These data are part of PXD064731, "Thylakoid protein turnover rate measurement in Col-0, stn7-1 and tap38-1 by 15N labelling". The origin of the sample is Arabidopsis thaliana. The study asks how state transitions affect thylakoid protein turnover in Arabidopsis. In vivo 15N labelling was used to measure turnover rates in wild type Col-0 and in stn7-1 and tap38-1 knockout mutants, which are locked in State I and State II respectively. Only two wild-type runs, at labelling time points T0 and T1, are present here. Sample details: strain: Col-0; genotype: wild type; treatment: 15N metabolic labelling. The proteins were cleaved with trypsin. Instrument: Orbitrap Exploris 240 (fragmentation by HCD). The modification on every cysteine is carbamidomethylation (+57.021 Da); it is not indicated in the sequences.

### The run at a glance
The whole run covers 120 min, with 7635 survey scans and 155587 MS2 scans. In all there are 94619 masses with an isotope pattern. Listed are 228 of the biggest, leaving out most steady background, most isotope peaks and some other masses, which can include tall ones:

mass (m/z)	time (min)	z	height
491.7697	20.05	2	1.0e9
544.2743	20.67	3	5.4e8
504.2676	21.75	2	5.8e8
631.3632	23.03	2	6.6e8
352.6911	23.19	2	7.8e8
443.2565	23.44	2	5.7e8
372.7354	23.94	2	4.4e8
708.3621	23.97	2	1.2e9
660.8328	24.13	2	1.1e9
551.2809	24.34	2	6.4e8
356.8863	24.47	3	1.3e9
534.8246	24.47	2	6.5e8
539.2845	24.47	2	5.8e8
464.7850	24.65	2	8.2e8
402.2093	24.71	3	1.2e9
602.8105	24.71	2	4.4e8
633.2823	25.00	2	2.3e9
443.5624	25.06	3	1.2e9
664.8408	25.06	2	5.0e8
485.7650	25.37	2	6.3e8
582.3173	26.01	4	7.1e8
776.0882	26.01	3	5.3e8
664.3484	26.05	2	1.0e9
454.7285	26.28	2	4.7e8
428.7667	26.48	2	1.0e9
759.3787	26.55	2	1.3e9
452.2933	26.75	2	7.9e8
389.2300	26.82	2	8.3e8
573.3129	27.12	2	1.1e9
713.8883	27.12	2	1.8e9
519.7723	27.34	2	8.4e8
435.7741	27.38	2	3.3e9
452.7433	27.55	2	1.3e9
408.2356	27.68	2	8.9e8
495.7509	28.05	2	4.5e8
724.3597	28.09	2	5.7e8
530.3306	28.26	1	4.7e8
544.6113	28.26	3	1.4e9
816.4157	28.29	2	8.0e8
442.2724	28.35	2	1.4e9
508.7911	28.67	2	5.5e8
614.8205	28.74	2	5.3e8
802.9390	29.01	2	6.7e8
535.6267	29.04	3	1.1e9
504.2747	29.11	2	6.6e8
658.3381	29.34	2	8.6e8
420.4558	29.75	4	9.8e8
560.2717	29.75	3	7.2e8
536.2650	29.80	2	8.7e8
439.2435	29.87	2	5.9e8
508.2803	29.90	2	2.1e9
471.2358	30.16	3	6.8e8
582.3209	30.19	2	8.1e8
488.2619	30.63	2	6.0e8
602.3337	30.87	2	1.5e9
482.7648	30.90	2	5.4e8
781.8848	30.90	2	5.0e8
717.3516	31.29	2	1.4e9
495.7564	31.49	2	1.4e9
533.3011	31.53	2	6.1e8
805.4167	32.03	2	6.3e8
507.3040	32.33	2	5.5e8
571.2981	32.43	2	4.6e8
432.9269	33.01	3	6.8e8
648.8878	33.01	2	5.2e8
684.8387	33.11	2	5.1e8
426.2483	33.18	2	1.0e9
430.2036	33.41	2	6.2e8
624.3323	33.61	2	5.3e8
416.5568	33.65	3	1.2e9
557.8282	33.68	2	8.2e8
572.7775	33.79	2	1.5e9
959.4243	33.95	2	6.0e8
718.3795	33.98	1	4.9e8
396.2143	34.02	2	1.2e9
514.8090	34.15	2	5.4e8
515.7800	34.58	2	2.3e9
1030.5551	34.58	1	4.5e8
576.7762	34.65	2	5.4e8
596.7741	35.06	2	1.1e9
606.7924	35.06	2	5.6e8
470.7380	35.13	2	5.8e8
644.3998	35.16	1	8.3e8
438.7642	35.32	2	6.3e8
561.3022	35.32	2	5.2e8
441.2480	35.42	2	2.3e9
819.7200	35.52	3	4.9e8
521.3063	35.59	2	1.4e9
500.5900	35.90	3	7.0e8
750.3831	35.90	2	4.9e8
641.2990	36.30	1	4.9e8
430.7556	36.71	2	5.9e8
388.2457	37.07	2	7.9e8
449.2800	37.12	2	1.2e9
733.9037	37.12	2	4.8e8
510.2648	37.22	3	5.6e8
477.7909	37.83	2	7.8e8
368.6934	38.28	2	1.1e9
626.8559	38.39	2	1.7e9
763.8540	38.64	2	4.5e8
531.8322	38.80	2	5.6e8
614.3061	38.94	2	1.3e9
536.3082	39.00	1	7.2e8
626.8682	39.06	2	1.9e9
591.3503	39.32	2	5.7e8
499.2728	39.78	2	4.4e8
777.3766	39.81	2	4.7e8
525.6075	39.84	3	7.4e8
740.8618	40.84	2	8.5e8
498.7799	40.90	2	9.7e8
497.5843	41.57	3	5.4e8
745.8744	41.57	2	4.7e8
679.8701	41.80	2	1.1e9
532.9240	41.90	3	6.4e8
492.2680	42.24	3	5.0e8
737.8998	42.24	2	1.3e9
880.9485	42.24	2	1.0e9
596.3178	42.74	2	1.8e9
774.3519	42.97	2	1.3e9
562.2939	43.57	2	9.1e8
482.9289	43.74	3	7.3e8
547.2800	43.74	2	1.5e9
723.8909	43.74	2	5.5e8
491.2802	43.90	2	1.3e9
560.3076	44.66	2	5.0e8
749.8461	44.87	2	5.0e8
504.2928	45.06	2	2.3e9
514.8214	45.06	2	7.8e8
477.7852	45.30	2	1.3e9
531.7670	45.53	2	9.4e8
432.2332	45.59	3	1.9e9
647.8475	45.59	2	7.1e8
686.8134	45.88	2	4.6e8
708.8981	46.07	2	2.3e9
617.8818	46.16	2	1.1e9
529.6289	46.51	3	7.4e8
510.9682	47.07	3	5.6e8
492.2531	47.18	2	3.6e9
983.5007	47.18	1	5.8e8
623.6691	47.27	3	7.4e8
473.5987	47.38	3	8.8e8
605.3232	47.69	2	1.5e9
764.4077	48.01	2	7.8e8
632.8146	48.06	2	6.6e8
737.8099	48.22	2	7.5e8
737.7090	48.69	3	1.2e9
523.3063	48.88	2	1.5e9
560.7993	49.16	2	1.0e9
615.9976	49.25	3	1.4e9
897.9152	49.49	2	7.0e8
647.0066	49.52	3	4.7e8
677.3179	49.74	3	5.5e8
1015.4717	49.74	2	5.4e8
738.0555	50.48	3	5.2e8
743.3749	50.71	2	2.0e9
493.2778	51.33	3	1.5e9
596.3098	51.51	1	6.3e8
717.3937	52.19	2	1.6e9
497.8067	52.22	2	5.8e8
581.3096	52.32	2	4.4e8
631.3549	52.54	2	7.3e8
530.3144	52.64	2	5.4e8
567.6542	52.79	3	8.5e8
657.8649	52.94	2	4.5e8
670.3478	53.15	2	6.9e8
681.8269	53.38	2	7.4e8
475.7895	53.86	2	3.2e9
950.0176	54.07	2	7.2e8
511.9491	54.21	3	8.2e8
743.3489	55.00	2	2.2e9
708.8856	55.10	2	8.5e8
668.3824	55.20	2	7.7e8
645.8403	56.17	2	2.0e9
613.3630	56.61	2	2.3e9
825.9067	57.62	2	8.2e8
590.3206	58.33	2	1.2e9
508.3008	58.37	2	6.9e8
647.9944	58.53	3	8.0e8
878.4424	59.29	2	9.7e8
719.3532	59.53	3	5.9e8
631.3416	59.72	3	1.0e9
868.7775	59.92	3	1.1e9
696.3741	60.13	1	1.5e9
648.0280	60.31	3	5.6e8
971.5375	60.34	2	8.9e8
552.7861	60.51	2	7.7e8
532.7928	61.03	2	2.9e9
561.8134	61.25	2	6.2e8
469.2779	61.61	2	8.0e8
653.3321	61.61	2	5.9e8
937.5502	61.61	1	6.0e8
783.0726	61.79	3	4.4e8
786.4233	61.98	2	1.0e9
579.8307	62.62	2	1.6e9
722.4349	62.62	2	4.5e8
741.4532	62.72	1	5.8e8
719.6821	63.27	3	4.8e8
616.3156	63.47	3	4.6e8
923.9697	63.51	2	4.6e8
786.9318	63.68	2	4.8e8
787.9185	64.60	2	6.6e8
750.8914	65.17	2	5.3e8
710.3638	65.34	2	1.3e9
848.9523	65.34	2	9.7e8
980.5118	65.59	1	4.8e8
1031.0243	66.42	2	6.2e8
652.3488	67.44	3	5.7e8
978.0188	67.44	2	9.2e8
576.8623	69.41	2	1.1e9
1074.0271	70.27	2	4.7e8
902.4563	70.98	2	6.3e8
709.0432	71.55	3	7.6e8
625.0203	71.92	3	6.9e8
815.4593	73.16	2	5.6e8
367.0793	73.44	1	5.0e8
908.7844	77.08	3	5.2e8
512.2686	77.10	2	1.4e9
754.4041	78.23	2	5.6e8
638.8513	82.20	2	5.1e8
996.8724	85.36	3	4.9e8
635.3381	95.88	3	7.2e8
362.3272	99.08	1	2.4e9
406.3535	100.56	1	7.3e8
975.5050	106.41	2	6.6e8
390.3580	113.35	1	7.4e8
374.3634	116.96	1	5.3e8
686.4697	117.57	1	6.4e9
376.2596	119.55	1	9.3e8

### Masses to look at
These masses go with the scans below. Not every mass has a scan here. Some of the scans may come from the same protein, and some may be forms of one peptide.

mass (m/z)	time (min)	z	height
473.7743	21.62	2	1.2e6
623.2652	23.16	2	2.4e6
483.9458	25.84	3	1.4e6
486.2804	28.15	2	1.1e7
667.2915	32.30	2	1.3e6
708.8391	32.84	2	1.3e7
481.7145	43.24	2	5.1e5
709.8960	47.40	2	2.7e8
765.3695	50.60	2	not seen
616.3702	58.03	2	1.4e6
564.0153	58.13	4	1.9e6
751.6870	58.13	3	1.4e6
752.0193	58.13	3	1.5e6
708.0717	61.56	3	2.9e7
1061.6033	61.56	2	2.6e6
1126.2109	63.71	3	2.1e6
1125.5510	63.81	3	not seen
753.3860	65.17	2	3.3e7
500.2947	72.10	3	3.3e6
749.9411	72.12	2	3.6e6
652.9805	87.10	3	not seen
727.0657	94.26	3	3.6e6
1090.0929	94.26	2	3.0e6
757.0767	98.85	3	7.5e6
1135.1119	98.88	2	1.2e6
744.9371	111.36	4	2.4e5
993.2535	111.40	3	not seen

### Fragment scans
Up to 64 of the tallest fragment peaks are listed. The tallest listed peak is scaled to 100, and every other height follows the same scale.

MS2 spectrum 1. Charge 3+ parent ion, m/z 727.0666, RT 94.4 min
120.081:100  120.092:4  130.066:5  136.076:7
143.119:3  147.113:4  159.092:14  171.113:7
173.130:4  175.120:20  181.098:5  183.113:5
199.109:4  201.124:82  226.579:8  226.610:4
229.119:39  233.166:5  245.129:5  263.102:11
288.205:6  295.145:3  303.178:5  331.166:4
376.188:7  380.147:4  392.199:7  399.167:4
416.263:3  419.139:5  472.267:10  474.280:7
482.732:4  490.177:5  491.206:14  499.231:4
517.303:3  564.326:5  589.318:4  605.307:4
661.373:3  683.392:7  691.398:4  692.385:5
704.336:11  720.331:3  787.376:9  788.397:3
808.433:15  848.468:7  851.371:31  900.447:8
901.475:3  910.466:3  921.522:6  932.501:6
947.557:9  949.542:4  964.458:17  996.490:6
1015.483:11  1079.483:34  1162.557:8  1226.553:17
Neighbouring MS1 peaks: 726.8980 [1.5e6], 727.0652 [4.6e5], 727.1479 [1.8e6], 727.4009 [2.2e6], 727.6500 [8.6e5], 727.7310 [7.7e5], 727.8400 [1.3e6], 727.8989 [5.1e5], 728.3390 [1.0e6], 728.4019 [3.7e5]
Shortlist:
#1 LGVPFFVPSWQIGSFGAITR - very likely, 90%
Source protein: Probable zinc metalloprotease EGY2, chloroplastic (EGY2, Q9FFK3)
Assigned peaks: 120.081 = Imm-F; 143.119 = a2; 159.092 = Imm-W; 171.113 = b2; 175.120 = y1; 392.199 = internal PFF; 499.231 = internal PSWQ; 661.373 = b6; 808.433 = y8; 921.522 = y9
Looks chimeric with: DLFDIM(+15.99)DDWLR/2 at m/z 727.84, with 229.119 = b2; 288.205 = y2; 376.188 = b3; 474.280 = y3; 704.336 = y5; 851.371 = y6; 964.458 = y7; 1079.483 = y8; 1226.553 = y9

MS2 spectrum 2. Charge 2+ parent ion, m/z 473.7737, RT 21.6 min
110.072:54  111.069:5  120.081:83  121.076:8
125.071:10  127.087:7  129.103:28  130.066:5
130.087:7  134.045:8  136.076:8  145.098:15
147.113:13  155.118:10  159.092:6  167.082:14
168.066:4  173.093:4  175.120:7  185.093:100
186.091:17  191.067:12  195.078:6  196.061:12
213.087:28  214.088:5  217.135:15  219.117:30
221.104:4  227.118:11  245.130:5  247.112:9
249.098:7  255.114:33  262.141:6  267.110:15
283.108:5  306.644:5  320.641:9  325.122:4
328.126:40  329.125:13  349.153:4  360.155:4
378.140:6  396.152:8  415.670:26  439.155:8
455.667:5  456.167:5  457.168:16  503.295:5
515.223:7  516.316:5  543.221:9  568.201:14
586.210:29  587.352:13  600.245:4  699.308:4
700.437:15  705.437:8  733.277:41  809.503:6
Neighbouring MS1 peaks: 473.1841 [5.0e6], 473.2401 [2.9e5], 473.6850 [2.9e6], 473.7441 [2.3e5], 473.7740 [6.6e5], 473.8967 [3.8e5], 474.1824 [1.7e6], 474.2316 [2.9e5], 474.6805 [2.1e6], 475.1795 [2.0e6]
Shortlist:
#1 M(+15.99)VIAAAGAVK - very likely, 90%
Source protein: Probable mitochondrial-processing peptidase subunit beta, mitochondrial (MPPbeta, Q42290)
Assigned peaks: 129.103 = y1-H2O; 130.087 = y1-NH3; 147.113 = y1; 219.117 = a2; 247.112 = b2; 516.316 = y6; 587.352 = y7; 700.437 = y8
Looks chimeric with: DPFEEHGD/2 at m/z 473.18, with 134.045 = y1; 191.067 = y2; 213.087 = b2; 328.126 = y3; 360.155 = b3; 457.168 = y4; 586.210 = y5; 733.277 = y6

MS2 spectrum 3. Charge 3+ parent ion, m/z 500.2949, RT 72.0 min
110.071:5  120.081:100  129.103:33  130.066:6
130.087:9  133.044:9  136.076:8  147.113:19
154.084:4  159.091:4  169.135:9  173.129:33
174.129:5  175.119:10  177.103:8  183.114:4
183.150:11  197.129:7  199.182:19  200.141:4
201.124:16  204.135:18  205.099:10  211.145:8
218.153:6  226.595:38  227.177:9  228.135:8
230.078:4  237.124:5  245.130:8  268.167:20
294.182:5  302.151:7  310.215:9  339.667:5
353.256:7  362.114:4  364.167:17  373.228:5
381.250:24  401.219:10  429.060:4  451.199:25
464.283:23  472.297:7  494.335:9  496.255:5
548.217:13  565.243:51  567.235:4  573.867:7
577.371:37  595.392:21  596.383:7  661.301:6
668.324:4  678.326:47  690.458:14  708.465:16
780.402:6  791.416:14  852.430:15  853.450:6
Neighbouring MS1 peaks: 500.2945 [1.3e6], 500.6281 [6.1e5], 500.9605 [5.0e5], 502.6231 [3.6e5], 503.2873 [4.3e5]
Shortlist:
#1 IPVALTLLLNSCGK - near certain, 99%
Source protein: Putative lipid-binding protein At4g00165 (At4g00165, Q8RW93)
Assigned peaks: 129.103 = y1-H2O; 130.087 = y1-NH3; 133.044 = Imm-C(cam); 147.113 = y1; 169.135 = internal PV-CO; 183.150 = a2; 197.129 = internal PV; 199.182 = internal LL-CO; 200.141 = internal LN-CO; 204.135 = y2; 211.145 = b2; 227.177 = internal LL; 228.135 = internal LN; 268.167 = internal PVA; 310.215 = b3; 339.667 = y6^2; 353.256 = a4; 362.114 = internal NSC; 364.167 = y3; 381.250 = b4; 451.199 = y4; 494.335 = b5; 548.217 = y5-NH3; 565.243 = y5; 577.371 = b6-H2O; 661.301 = y6-NH3; 678.326 = y6; 690.458 = b7-H2O; 708.465 = b7; 791.416 = y7

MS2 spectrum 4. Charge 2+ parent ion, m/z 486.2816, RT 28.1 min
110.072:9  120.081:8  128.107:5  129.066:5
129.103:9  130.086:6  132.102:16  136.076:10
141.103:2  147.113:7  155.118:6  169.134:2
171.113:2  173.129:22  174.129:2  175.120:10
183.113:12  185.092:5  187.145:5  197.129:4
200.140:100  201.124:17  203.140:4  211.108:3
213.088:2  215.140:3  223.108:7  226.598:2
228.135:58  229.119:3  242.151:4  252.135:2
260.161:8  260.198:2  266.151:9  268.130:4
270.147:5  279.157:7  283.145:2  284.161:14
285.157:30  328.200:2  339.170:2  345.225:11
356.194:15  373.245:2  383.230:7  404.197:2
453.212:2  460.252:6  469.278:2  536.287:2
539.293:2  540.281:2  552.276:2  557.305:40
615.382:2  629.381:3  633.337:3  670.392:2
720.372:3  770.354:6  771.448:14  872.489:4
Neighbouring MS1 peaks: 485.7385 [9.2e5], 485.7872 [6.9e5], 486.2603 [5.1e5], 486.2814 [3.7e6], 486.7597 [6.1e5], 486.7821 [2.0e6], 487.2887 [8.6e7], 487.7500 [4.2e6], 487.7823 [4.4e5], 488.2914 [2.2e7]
Shortlist:
#1 VTTLPN(+0.98)GLR - near certain, 99%
Source protein: Probable mitochondrial-processing peptidase subunit beta, mitochondrial (MPPbeta, Q42290)
Assigned peaks: 173.129 = a2; 175.120 = y1; 183.113 = b2-H2O; 201.124 = b2; 279.157 = y5^2; 284.161 = b3-H2O; 328.200 = y3-NH3; 345.225 = y3; 460.252 = y4; 540.281 = y5-NH3; 557.305 = y5; 670.392 = y6; 771.448 = y7; 872.489 = y8

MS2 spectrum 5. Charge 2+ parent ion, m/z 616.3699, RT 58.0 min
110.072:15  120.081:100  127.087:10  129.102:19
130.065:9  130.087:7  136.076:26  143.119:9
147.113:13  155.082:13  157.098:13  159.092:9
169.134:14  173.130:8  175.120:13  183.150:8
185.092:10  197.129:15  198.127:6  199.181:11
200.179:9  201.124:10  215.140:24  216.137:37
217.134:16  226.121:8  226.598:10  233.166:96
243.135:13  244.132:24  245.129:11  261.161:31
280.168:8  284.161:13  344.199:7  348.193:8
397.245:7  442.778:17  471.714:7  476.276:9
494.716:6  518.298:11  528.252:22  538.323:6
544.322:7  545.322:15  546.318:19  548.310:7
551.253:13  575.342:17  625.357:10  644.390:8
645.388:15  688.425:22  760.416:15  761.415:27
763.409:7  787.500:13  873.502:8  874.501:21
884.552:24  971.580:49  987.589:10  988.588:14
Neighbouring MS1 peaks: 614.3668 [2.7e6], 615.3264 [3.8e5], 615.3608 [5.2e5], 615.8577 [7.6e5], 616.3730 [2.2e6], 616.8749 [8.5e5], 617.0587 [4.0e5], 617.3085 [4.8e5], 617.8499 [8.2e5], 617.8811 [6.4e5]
Shortlist:
#1 FISPVIVELSK - near certain, 99%
Source protein: Thioredoxin O1, mitochondrial (At2g35010, O64764)
Assigned peaks: 120.081 = Imm-F; 129.102 = y1-H2O; 130.087 = y1-NH3; 147.113 = y1; 157.098 = internal SP-CO; 169.134 = internal PV-CO; 173.130 = internal IS-CO; 185.092 = internal SP; 197.129 = internal PV; 201.124 = internal IS; 215.140 = internal EL-CO; 216.137 = y2-H2O; 233.166 = a2; 243.135 = internal EL; 261.161 = b2; 284.161 = internal SPV; 348.193 = b3; 397.245 = internal ISPV; 442.778 = y8^2; 476.276 = y4; 538.323 = internal PVIVE; 544.322 = b5; 575.342 = y5; 688.425 = y6; 787.500 = y7; 884.552 = y8; 971.580 = y9

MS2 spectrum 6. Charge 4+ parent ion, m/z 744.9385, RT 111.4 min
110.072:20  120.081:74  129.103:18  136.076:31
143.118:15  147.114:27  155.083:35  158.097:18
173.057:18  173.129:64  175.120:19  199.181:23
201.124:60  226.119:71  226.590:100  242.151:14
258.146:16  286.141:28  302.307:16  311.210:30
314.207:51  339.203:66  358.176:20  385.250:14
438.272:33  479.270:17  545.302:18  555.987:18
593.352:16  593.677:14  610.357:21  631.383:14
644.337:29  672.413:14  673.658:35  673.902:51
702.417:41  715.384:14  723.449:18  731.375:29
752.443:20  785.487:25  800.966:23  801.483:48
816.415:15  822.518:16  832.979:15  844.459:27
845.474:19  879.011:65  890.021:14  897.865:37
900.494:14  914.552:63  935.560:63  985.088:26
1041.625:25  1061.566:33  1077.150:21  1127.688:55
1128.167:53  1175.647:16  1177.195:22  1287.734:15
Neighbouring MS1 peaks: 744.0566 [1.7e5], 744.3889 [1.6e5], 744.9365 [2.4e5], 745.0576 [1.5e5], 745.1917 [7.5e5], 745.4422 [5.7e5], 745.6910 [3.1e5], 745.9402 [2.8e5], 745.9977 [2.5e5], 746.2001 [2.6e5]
Shortlist:
#1 DGLPGALVTALVLGVHELGHILVANSLGIK - near certain, 99%
Source protein: Probable zinc metalloprotease EGY2, chloroplastic (EGY2, Q9FFK3)
Assigned peaks: 110.072 = Imm-H; 129.103 = y1-H2O; 147.114 = y1; 173.057 = b2; 226.119 = internal PGA; 242.151 = internal GAL; 258.146 = a3; 286.141 = b3; 314.207 = internal LVT; 339.203 = internal LPGA; 438.272 = internal PGALV; 631.383 = y6; 673.658 = y27^4; 702.417 = y7; 800.966 = y15^2; 801.483 = y8; 879.011 = y17^2; 897.865 = y27^3; 914.552 = y9; 935.560 = y18^2; 985.088 = y19^2; 1041.625 = y20^2; 1077.150 = y21^2; 1127.688 = y22^2; 1177.195 = y23^2

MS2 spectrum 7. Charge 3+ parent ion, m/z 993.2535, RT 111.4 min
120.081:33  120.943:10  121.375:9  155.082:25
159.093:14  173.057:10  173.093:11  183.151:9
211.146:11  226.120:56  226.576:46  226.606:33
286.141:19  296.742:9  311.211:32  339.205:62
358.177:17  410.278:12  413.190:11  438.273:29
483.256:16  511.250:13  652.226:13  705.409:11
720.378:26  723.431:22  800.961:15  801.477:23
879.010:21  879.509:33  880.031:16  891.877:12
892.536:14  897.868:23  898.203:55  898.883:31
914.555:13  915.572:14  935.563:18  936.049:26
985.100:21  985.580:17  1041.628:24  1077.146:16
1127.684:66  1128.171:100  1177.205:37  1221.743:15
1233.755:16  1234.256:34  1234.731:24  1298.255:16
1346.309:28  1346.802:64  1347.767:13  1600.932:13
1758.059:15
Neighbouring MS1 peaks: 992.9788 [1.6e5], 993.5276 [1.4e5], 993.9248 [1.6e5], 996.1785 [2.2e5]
Shortlist:
#1 DGLPGALVTALVLGVHELGHILVANSLGIK isolated at M+1 - very likely, 90%
Source protein: Probable zinc metalloprotease EGY2, chloroplastic (EGY2, Q9FFK3)
Assigned peaks: 173.057 = b2; 226.120 = internal PGA; 286.141 = b3; 339.205 = internal LPGA; 438.273 = internal PGALV; 483.256 = a6; 511.250 = b6; 723.431 = y14-H2O^2; 800.961 = y15^2; 801.477 = y8; 879.010 = y17^2; 879.509 = y17^2 iso1; 897.868 = y27^3; 898.203 = y27^3 iso1; 914.555 = y9; 935.563 = y18^2; 985.100 = y19^2; 1041.628 = y20^2; 1077.146 = y21^2; 1127.684 = y22^2; 1177.205 = y23^2; 1221.743 = y12; 1233.755 = y24^2; 1234.256 = y24^2 iso1; 1346.309 = y27^2; 1346.802 = y27^2 iso1; 1600.932 = y15

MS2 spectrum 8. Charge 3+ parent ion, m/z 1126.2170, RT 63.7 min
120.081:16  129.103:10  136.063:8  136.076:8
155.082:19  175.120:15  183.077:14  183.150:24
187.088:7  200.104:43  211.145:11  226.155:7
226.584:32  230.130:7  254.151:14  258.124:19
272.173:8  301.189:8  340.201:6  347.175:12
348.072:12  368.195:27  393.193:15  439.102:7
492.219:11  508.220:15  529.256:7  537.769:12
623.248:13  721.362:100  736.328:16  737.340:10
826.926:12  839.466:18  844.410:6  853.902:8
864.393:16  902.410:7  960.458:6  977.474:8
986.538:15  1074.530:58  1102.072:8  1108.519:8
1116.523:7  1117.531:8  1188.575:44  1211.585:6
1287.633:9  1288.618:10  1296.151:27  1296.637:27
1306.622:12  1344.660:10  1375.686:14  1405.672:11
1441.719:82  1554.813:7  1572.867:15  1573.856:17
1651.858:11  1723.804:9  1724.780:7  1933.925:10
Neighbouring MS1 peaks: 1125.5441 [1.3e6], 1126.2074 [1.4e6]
Shortlist:
#1 AQFSSQDGDKLEVSSGSPLPGVNPLQLDDSMR isolated at M+2 - near certain, 99%
Source protein: a variant or close relative of Probable zinc metalloprotease EGY2, chloroplastic (EGY2, Q9FFK3)
Assigned peaks: 120.081 = Imm-F; 155.082 = internal PG; 175.120 = y1; 183.077 = b2-NH3; 183.150 = internal PL-CO; 200.104 = b2; 211.145 = internal PL; 254.151 = internal PGV; 347.175 = b3; 368.195 = internal PGVN; 393.193 = y3; 508.220 = y4; 529.256 = y9-NH3^2; 537.769 = y9^2; 623.248 = y5; 721.362 = y13^2; 736.328 = y6; 864.393 = y7; 902.410 = b18-NH3^2; 960.458 = y8-NH3; 977.474 = y8; 1074.530 = y9; 1188.575 = y10; 1287.633 = y11; 1344.660 = y12; 1405.672 = b13; 1441.719 = y13; 1554.813 = y14; 1651.858 = y15; 1933.925 = b19

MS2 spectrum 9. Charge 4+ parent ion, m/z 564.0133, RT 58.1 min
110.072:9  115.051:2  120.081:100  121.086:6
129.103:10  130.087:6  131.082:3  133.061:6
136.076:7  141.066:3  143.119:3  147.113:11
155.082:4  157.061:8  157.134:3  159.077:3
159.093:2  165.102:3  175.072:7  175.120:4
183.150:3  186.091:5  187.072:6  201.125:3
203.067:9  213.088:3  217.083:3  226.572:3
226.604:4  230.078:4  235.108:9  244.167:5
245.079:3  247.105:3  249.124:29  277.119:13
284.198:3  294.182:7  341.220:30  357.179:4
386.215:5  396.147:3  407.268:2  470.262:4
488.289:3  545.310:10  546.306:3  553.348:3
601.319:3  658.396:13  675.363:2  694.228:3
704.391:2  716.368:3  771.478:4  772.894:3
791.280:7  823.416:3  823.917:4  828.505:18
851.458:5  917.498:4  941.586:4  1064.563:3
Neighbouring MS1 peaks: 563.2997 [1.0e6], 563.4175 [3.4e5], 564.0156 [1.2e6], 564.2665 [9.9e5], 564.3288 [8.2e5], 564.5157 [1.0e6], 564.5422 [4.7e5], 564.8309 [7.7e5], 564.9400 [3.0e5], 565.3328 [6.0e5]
Shortlist:
#1 FESDETNGTAHFLEHMIFK - near certain, 99%
Source protein: Probable mitochondrial-processing peptidase subunit beta, mitochondrial (MPPbeta, Q42290)
Assigned peaks: 110.072 = Imm-H; 120.081 = Imm-F; 129.103 = y1-H2O; 130.087 = y1-NH3; 131.082 = internal GT-CO; 141.066 = internal GT-H2O; 147.113 = y1; 159.077 = internal GT; 175.072 = internal SD-CO; 203.067 = internal SD; 217.083 = internal ES; 245.079 = internal DE; 249.124 = a2; 277.119 = b2; 294.182 = y2; 407.268 = y3; 601.319 = y9^2; 675.363 = y5; 772.894 = y13^2; 823.416 = y14^2; 823.917 = y14^2 iso1; 917.498 = y7; 1064.563 = y8
Looks chimeric with: ADLGLLGFPPK/2 at m/z 564.33, with 187.072 = b2; 244.167 = y2; 341.220 = y3; 357.179 = b4; 470.262 = b5; 488.289 = y4; 545.310 = y5; 658.396 = y6; 771.478 = y7; 828.505 = y8; 941.586 = y9

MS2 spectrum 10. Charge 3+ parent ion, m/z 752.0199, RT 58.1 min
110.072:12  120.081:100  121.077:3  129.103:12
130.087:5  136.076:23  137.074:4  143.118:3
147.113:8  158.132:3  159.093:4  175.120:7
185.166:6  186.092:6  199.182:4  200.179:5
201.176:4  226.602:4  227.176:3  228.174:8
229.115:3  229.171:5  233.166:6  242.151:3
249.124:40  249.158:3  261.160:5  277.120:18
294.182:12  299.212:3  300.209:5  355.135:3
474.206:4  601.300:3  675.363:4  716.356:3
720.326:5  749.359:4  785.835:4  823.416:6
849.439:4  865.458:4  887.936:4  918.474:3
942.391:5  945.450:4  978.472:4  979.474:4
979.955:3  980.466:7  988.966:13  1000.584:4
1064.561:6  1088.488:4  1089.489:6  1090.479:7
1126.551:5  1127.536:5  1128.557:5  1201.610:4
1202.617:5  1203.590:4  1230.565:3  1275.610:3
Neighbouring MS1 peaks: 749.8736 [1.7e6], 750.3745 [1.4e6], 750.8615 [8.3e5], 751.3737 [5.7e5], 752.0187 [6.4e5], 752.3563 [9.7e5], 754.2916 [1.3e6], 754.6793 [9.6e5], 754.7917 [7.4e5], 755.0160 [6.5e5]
Shortlist:
#1 FESDETNGTAHFLEHMIFK isolated at M+1 - near certain, 99%
Source protein: Probable mitochondrial-processing peptidase subunit beta, mitochondrial (MPPbeta, Q42290)
Assigned peaks: 110.072 = Imm-H; 120.081 = Imm-F; 129.103 = y1-H2O; 130.087 = y1-NH3; 147.113 = y1; 233.166 = internal FL-CO; 249.124 = a2; 261.160 = internal FL; 277.120 = b2; 294.182 = y2; 675.363 = y5; 823.416 = y14^2; 887.936 = y15^2; 945.450 = y16^2; 979.955 = y17-H2O^2; 988.966 = y17^2; 1064.561 = y8

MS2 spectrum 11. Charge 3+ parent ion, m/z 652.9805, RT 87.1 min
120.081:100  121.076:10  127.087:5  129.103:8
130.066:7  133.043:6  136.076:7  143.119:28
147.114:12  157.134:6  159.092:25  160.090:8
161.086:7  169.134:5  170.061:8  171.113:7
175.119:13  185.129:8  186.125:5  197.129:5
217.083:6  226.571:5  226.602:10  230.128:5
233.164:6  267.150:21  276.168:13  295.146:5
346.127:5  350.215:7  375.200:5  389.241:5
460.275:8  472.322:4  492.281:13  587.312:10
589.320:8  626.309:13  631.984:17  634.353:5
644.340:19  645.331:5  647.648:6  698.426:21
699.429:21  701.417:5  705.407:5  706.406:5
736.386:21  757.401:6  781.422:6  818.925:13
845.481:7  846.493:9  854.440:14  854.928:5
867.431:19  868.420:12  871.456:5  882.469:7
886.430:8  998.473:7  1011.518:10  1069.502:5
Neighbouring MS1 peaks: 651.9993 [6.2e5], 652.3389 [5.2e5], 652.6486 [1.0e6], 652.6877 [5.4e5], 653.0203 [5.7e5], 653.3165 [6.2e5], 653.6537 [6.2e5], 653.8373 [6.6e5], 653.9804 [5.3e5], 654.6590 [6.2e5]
Shortlist:
#1 GLTDELGAEAMMFEALEK isolated at M+2 - near certain, 99%
Source protein: Probable ATP synthase 24 kDa subunit, mitochondrial (At2g21870, Q9SJ12)
Assigned peaks: 120.081 = Imm-F; 129.103 = y1-H2O; 130.066 = y2-NH3^2; 143.119 = a2; 147.114 = y1; 171.113 = b2; 346.127 = internal TDE; 389.241 = y3; 460.275 = y4; 589.320 = y5; 736.386 = y6; 867.431 = y7; 868.420 = b9-H2O; 886.430 = b9; 998.473 = y8; 1069.502 = y9

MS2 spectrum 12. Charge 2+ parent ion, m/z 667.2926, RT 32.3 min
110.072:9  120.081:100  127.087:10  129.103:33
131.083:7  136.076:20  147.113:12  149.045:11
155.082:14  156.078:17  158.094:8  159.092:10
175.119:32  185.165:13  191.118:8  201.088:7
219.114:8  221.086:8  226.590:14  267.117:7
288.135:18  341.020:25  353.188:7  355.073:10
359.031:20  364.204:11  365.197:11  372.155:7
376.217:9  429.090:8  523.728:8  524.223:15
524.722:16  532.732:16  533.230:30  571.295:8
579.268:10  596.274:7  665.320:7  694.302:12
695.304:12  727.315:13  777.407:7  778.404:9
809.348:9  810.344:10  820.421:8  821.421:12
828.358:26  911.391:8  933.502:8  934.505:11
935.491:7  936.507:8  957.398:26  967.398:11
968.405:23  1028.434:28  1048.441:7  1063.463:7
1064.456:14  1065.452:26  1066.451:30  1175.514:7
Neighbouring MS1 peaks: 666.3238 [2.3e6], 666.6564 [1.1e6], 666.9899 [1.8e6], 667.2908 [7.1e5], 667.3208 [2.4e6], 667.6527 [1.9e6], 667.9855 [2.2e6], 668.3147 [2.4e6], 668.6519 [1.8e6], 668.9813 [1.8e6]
Shortlist:
#1 ASFAETMEYER - near certain, 99%
Source protein: Protein CROWDED NUCLEI 1 (CRWN1, F4HRT5)
Assigned peaks: 120.081 = Imm-F; 131.083 = a2; 136.076 = Imm-Y; 158.094 = y1-NH3; 175.119 = y1; 288.135 = b3-H2O; 596.274 = y4; 727.315 = y5; 810.344 = y6-H2O; 828.358 = y6; 957.398 = y7; 1028.434 = y8; 1175.514 = y9

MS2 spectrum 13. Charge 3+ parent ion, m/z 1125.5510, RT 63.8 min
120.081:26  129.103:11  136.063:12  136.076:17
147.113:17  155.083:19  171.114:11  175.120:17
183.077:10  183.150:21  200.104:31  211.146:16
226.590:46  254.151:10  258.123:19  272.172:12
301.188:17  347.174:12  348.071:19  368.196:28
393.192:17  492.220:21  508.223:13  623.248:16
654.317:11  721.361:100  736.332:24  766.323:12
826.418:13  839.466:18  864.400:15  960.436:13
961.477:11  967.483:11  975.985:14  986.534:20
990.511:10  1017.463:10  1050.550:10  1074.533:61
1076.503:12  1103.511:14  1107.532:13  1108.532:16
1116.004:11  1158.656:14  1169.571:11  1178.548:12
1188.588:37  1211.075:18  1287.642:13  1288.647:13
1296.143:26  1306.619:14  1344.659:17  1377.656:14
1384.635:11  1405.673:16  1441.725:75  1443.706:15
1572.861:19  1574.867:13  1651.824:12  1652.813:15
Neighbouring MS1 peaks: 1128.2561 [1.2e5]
Shortlist:
#1 AQFSSQDGDKLEVSSGSPLPGVNPLQLDDSMR - very likely, 90%
Source protein: a variant or close relative of Probable zinc metalloprotease EGY2, chloroplastic (EGY2, Q9FFK3)
Assigned peaks: 120.081 = Imm-F; 155.083 = internal PG; 175.120 = y1; 183.077 = b2-NH3; 183.150 = internal PL-CO; 200.104 = b2; 211.146 = internal PL; 254.151 = internal PGV; 347.174 = b3; 368.196 = internal PGVN; 393.192 = y3; 508.223 = y4; 623.248 = y5; 721.361 = y13^2; 736.332 = y6; 826.418 = y15^2; 864.400 = y7; 960.436 = y8-NH3; 1074.533 = y9; 1188.588 = y10; 1287.642 = y11; 1288.647 = y11 iso1; 1344.659 = y12; 1405.673 = b13; 1441.725 = y13

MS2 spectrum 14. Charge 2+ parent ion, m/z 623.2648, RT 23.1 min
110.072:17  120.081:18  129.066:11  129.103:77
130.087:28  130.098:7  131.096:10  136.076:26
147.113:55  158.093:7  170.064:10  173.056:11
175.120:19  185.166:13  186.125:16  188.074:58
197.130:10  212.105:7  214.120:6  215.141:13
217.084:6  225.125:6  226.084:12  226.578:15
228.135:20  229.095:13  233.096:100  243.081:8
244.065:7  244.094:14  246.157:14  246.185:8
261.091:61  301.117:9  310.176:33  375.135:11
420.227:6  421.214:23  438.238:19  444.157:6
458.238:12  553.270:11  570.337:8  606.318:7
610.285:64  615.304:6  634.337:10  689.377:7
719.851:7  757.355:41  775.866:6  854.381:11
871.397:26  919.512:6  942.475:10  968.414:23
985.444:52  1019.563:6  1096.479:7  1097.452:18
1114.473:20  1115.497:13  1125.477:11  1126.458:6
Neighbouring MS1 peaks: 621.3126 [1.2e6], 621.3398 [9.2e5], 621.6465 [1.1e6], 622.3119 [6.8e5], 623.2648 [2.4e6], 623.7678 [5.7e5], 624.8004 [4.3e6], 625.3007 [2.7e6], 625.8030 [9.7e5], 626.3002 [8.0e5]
Shortlist:
#1 MENNFGDQYK - near certain, 99%
Source protein: Probable zinc metalloprotease EGY2, chloroplastic (EGY2, Q9FFK3)
Assigned peaks: 120.081 = Imm-F; 129.103 = y1-H2O; 130.087 = y1-NH3; 136.076 = Imm-Y; 147.113 = y1; 173.056 = internal GD; 226.084 = internal EN-H2O; 229.095 = internal NN; 233.096 = a2; 243.081 = b2-H2O; 244.094 = internal EN; 261.091 = b2; 301.117 = internal GDQ; 310.176 = y2; 375.135 = b3; 420.227 = y3-H2O; 421.214 = y3-NH3; 438.238 = y3; 553.270 = y4; 610.285 = y5; 757.355 = y6; 854.381 = y7-NH3; 871.397 = y7; 968.414 = y8-NH3; 985.444 = y8; 1096.479 = y9-H2O; 1097.452 = y9-NH3; 1114.473 = y9

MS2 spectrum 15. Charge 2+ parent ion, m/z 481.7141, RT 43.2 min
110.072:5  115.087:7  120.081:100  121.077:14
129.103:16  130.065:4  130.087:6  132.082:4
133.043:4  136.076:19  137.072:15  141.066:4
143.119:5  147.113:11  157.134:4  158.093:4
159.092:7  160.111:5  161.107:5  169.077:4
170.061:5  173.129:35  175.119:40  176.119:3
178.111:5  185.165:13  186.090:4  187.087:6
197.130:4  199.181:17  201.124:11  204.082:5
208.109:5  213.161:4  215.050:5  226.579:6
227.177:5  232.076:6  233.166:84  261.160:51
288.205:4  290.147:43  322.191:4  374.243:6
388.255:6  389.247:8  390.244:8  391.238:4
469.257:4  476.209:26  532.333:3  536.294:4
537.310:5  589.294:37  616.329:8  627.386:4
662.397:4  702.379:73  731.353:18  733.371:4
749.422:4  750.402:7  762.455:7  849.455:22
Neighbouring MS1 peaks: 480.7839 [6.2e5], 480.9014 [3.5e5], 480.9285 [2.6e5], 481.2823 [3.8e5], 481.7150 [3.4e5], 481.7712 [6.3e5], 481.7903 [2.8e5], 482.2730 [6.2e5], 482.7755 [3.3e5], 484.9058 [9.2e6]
Shortlist:
#1 ACDFFFR - near certain, 98%
Source protein: Exocyst complex component SEC15B (SEC15B, F4JHH5)
Assigned peaks: 120.081 = Imm-F; 133.043 = Imm-C(cam); 158.093 = y1-NH3; 175.119 = y1; 204.082 = a2; 232.076 = b2; 322.191 = y2; 469.257 = y3; 616.329 = y4; 731.353 = y5
Looks chimeric with: IFLIADDR/2 at m/z 481.77, with 261.160 = b2; 290.147 = y2; 374.243 = b3; 476.209 = y4; 589.294 = y5; 702.379 = y6; 849.455 = y7

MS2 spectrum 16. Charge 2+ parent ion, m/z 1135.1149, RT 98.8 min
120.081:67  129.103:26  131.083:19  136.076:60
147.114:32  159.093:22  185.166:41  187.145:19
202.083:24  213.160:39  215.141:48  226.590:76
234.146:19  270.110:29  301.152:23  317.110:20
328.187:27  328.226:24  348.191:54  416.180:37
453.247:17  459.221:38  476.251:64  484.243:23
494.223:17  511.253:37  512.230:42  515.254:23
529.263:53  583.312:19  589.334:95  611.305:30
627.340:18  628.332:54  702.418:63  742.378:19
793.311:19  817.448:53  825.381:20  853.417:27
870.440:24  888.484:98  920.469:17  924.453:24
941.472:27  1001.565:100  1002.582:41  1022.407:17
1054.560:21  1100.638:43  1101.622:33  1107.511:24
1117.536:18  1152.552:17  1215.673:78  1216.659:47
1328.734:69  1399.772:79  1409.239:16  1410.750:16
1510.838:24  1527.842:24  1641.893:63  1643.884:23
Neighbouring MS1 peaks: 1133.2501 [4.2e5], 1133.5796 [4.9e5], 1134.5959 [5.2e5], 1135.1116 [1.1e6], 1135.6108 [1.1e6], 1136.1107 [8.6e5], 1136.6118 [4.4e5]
Shortlist:
#1 VLDSNVNQALDVLADILQNSK - near certain, 99%
Source protein: Probable mitochondrial-processing peptidase subunit beta, mitochondrial (MPPbeta, Q42290)
Assigned peaks: 129.103 = y1-H2O; 147.114 = y1; 185.166 = a2; 202.083 = internal SN; 213.160 = b2; 234.146 = y2; 301.152 = internal SNV; 317.110 = internal DSN; 328.187 = b3; 348.191 = y3; 416.180 = internal DSNV; 459.221 = y4-NH3; 476.251 = y4; 511.253 = b5-H2O; 512.230 = b5-NH3; 529.263 = b5; 589.334 = y5; 611.305 = b6-NH3; 628.332 = b6; 702.418 = y6; 742.378 = b7; 817.448 = y7; 853.417 = b8-NH3; 870.440 = b8; 888.484 = y8; 924.453 = b9-NH3; 941.472 = b9; 1001.565 = y9; 1054.560 = b10; 1100.638 = y10; 1152.552 = b11-NH3; 1215.673 = y11; 1328.734 = y12; 1399.772 = y13; 1510.838 = y14-NH3; 1527.842 = y14; 1641.893 = y15

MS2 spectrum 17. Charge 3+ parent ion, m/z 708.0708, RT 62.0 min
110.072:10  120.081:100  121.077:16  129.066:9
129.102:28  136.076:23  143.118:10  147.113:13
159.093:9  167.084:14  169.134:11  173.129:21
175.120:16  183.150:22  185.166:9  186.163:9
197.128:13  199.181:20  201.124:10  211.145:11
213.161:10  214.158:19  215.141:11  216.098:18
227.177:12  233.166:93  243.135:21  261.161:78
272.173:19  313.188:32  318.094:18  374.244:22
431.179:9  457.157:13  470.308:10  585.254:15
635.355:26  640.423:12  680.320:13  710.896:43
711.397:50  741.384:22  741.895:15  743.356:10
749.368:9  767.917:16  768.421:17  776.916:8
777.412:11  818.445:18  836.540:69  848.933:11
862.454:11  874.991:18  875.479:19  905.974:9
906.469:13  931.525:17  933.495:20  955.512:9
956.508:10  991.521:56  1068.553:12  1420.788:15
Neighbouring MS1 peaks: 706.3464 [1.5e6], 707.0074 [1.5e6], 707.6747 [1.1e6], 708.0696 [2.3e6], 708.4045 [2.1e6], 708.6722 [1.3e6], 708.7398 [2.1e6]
Shortlist:
#1 LFLLTNPEDDKPVAVVVPR - near certain, 99%
Source protein: Probable zinc metalloprotease EGY2, chloroplastic (EGY2, Q9FFK3)
Assigned peaks: 120.081 = Imm-F; 169.134 = internal PV-CO; 175.120 = y1; 197.128 = internal PV; 199.181 = internal LL-CO; 215.141 = internal LT; 216.098 = internal TN; 227.177 = internal LL; 233.166 = a2; 261.161 = b2; 272.173 = y2; 374.244 = b3; 457.157 = internal PEDD; 470.308 = y4; 585.254 = internal PEDDK; 640.423 = y6; 710.896 = y13^2; 711.397 = y13^2 iso1; 741.895 = b13^2; 767.917 = y14^2; 768.421 = b14-H2O^2; 777.412 = b14^2; 818.445 = y15^2; 836.540 = y8; 874.991 = y16^2; 931.525 = y17^2; 1420.788 = y13

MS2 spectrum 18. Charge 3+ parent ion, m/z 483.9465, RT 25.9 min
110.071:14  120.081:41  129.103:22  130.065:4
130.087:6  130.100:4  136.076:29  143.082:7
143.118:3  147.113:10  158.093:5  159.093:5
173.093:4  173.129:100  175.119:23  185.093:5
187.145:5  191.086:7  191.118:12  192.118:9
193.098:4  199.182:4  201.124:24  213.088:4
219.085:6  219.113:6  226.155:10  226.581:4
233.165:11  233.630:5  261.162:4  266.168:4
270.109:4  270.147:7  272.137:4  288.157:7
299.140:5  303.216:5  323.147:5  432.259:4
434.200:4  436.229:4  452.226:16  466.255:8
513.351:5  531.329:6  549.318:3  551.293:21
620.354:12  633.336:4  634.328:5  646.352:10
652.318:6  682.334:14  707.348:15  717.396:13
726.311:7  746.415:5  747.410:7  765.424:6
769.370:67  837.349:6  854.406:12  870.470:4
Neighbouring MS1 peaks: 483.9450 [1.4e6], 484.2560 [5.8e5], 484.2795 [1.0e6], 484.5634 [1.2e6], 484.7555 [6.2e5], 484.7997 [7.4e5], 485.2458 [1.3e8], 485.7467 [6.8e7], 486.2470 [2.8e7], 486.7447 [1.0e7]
Shortlist:
#1 NAHLIAIADVEKR - near certain, 99%
Source protein: Protein CROWDED NUCLEI 1 (CRWN1, F4HRT5)
Assigned peaks: 110.071 = Imm-H; 158.093 = a2; 175.119 = y1; 266.168 = y4^2; 303.216 = y2; 323.147 = b3; 432.259 = y3; 436.229 = b4; 531.329 = y4; 549.318 = b5; 620.354 = b6; 646.352 = y5; 717.396 = y6

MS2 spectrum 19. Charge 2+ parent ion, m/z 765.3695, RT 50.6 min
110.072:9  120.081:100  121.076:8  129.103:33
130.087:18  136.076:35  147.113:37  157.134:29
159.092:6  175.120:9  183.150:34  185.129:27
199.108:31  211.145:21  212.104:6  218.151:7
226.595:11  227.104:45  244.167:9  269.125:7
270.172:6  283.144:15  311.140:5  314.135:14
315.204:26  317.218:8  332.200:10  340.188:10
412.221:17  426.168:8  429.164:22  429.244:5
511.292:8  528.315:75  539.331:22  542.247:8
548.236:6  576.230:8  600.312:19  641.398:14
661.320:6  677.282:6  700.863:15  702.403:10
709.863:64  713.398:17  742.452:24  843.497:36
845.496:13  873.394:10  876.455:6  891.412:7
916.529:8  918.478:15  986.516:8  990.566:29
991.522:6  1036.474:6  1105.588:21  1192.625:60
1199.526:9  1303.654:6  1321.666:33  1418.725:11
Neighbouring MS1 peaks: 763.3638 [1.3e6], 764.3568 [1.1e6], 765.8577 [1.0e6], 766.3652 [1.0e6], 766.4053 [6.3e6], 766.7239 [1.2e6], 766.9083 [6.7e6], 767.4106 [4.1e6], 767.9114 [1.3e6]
Shortlist: unidentified

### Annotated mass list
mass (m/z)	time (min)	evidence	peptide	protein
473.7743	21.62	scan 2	M(+15.99)VIAAAGAVK	MPPbeta
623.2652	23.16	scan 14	MENNFGDQYK	EGY2
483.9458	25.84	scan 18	NAHLIAIADVEKR	CRWN1
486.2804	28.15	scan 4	VTTLPN(+0.98)GLR	MPPbeta
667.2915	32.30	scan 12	ASFAETMEYER	CRWN1
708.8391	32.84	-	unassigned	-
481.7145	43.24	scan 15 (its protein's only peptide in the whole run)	ACDFFFR	SEC15B (rests on one peptide)
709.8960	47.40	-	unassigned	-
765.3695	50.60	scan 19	unassigned	-
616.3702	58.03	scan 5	FISPVIVELSK	At2g35010
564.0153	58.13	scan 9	FESDETNGTAHFLEHMIFK	MPPbeta
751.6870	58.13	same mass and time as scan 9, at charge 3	FESDETNGTAHFLEHMIFK	MPPbeta
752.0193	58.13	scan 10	FESDETNGTAHFLEHMIFK isolated at M+1	MPPbeta
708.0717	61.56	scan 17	LFLLTNPEDDKPVAVVVPR	EGY2
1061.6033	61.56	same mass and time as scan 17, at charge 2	LFLLTNPEDDKPVAVVVPR	EGY2
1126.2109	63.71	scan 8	AQFSSQDGDKLEVSSGSPLPGVNPLQLDDSMR isolated at M+2	a variant or close relative of EGY2
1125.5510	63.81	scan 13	AQFSSQDGDKLEVSSGSPLPGVNPLQLDDSMR	a variant or close relative of EGY2
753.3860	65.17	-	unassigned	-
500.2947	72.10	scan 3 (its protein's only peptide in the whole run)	IPVALTLLLNSCGK	At4g00165 (rests on one peptide)
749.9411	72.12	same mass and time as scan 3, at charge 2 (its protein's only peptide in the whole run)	IPVALTLLLNSCGK	At4g00165 (rests on one peptide)
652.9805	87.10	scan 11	GLTDELGAEAMMFEALEK isolated at M+2	At2g21870
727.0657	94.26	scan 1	LGVPFFVPSWQIGSFGAITR	EGY2
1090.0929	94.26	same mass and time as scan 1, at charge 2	LGVPFFVPSWQIGSFGAITR	EGY2
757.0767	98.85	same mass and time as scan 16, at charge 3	VLDSNVNQALDVLADILQNSK	MPPbeta
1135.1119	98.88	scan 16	VLDSNVNQALDVLADILQNSK	MPPbeta
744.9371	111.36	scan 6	DGLPGALVTALVLGVHELGHILVANSLGIK	EGY2
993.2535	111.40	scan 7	DGLPGALVTALVLGVHELGHILVANSLGIK isolated at M+1	EGY2

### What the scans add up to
- Scans 1, 6, 7, 8, 13, 14 and 17: 5 peptides of Probable zinc metalloprotease EGY2, chloroplastic (EGY2, Q9FFK3) or of its close relatives.
- Scans 2, 4, 9, 10 and 16: 4 peptides of Probable mitochondrial-processing peptidase subunit beta, mitochondrial (MPPbeta, Q42290). These scans cover residues 99-107, 131-149, 185-205 and 279-288 of its 531 residues.
- Scans 12 and 18: 2 peptides of Protein CROWDED NUCLEI 1 (CRWN1, F4HRT5). These scans cover residues 103-115 and 583-593 of its 1132 residues.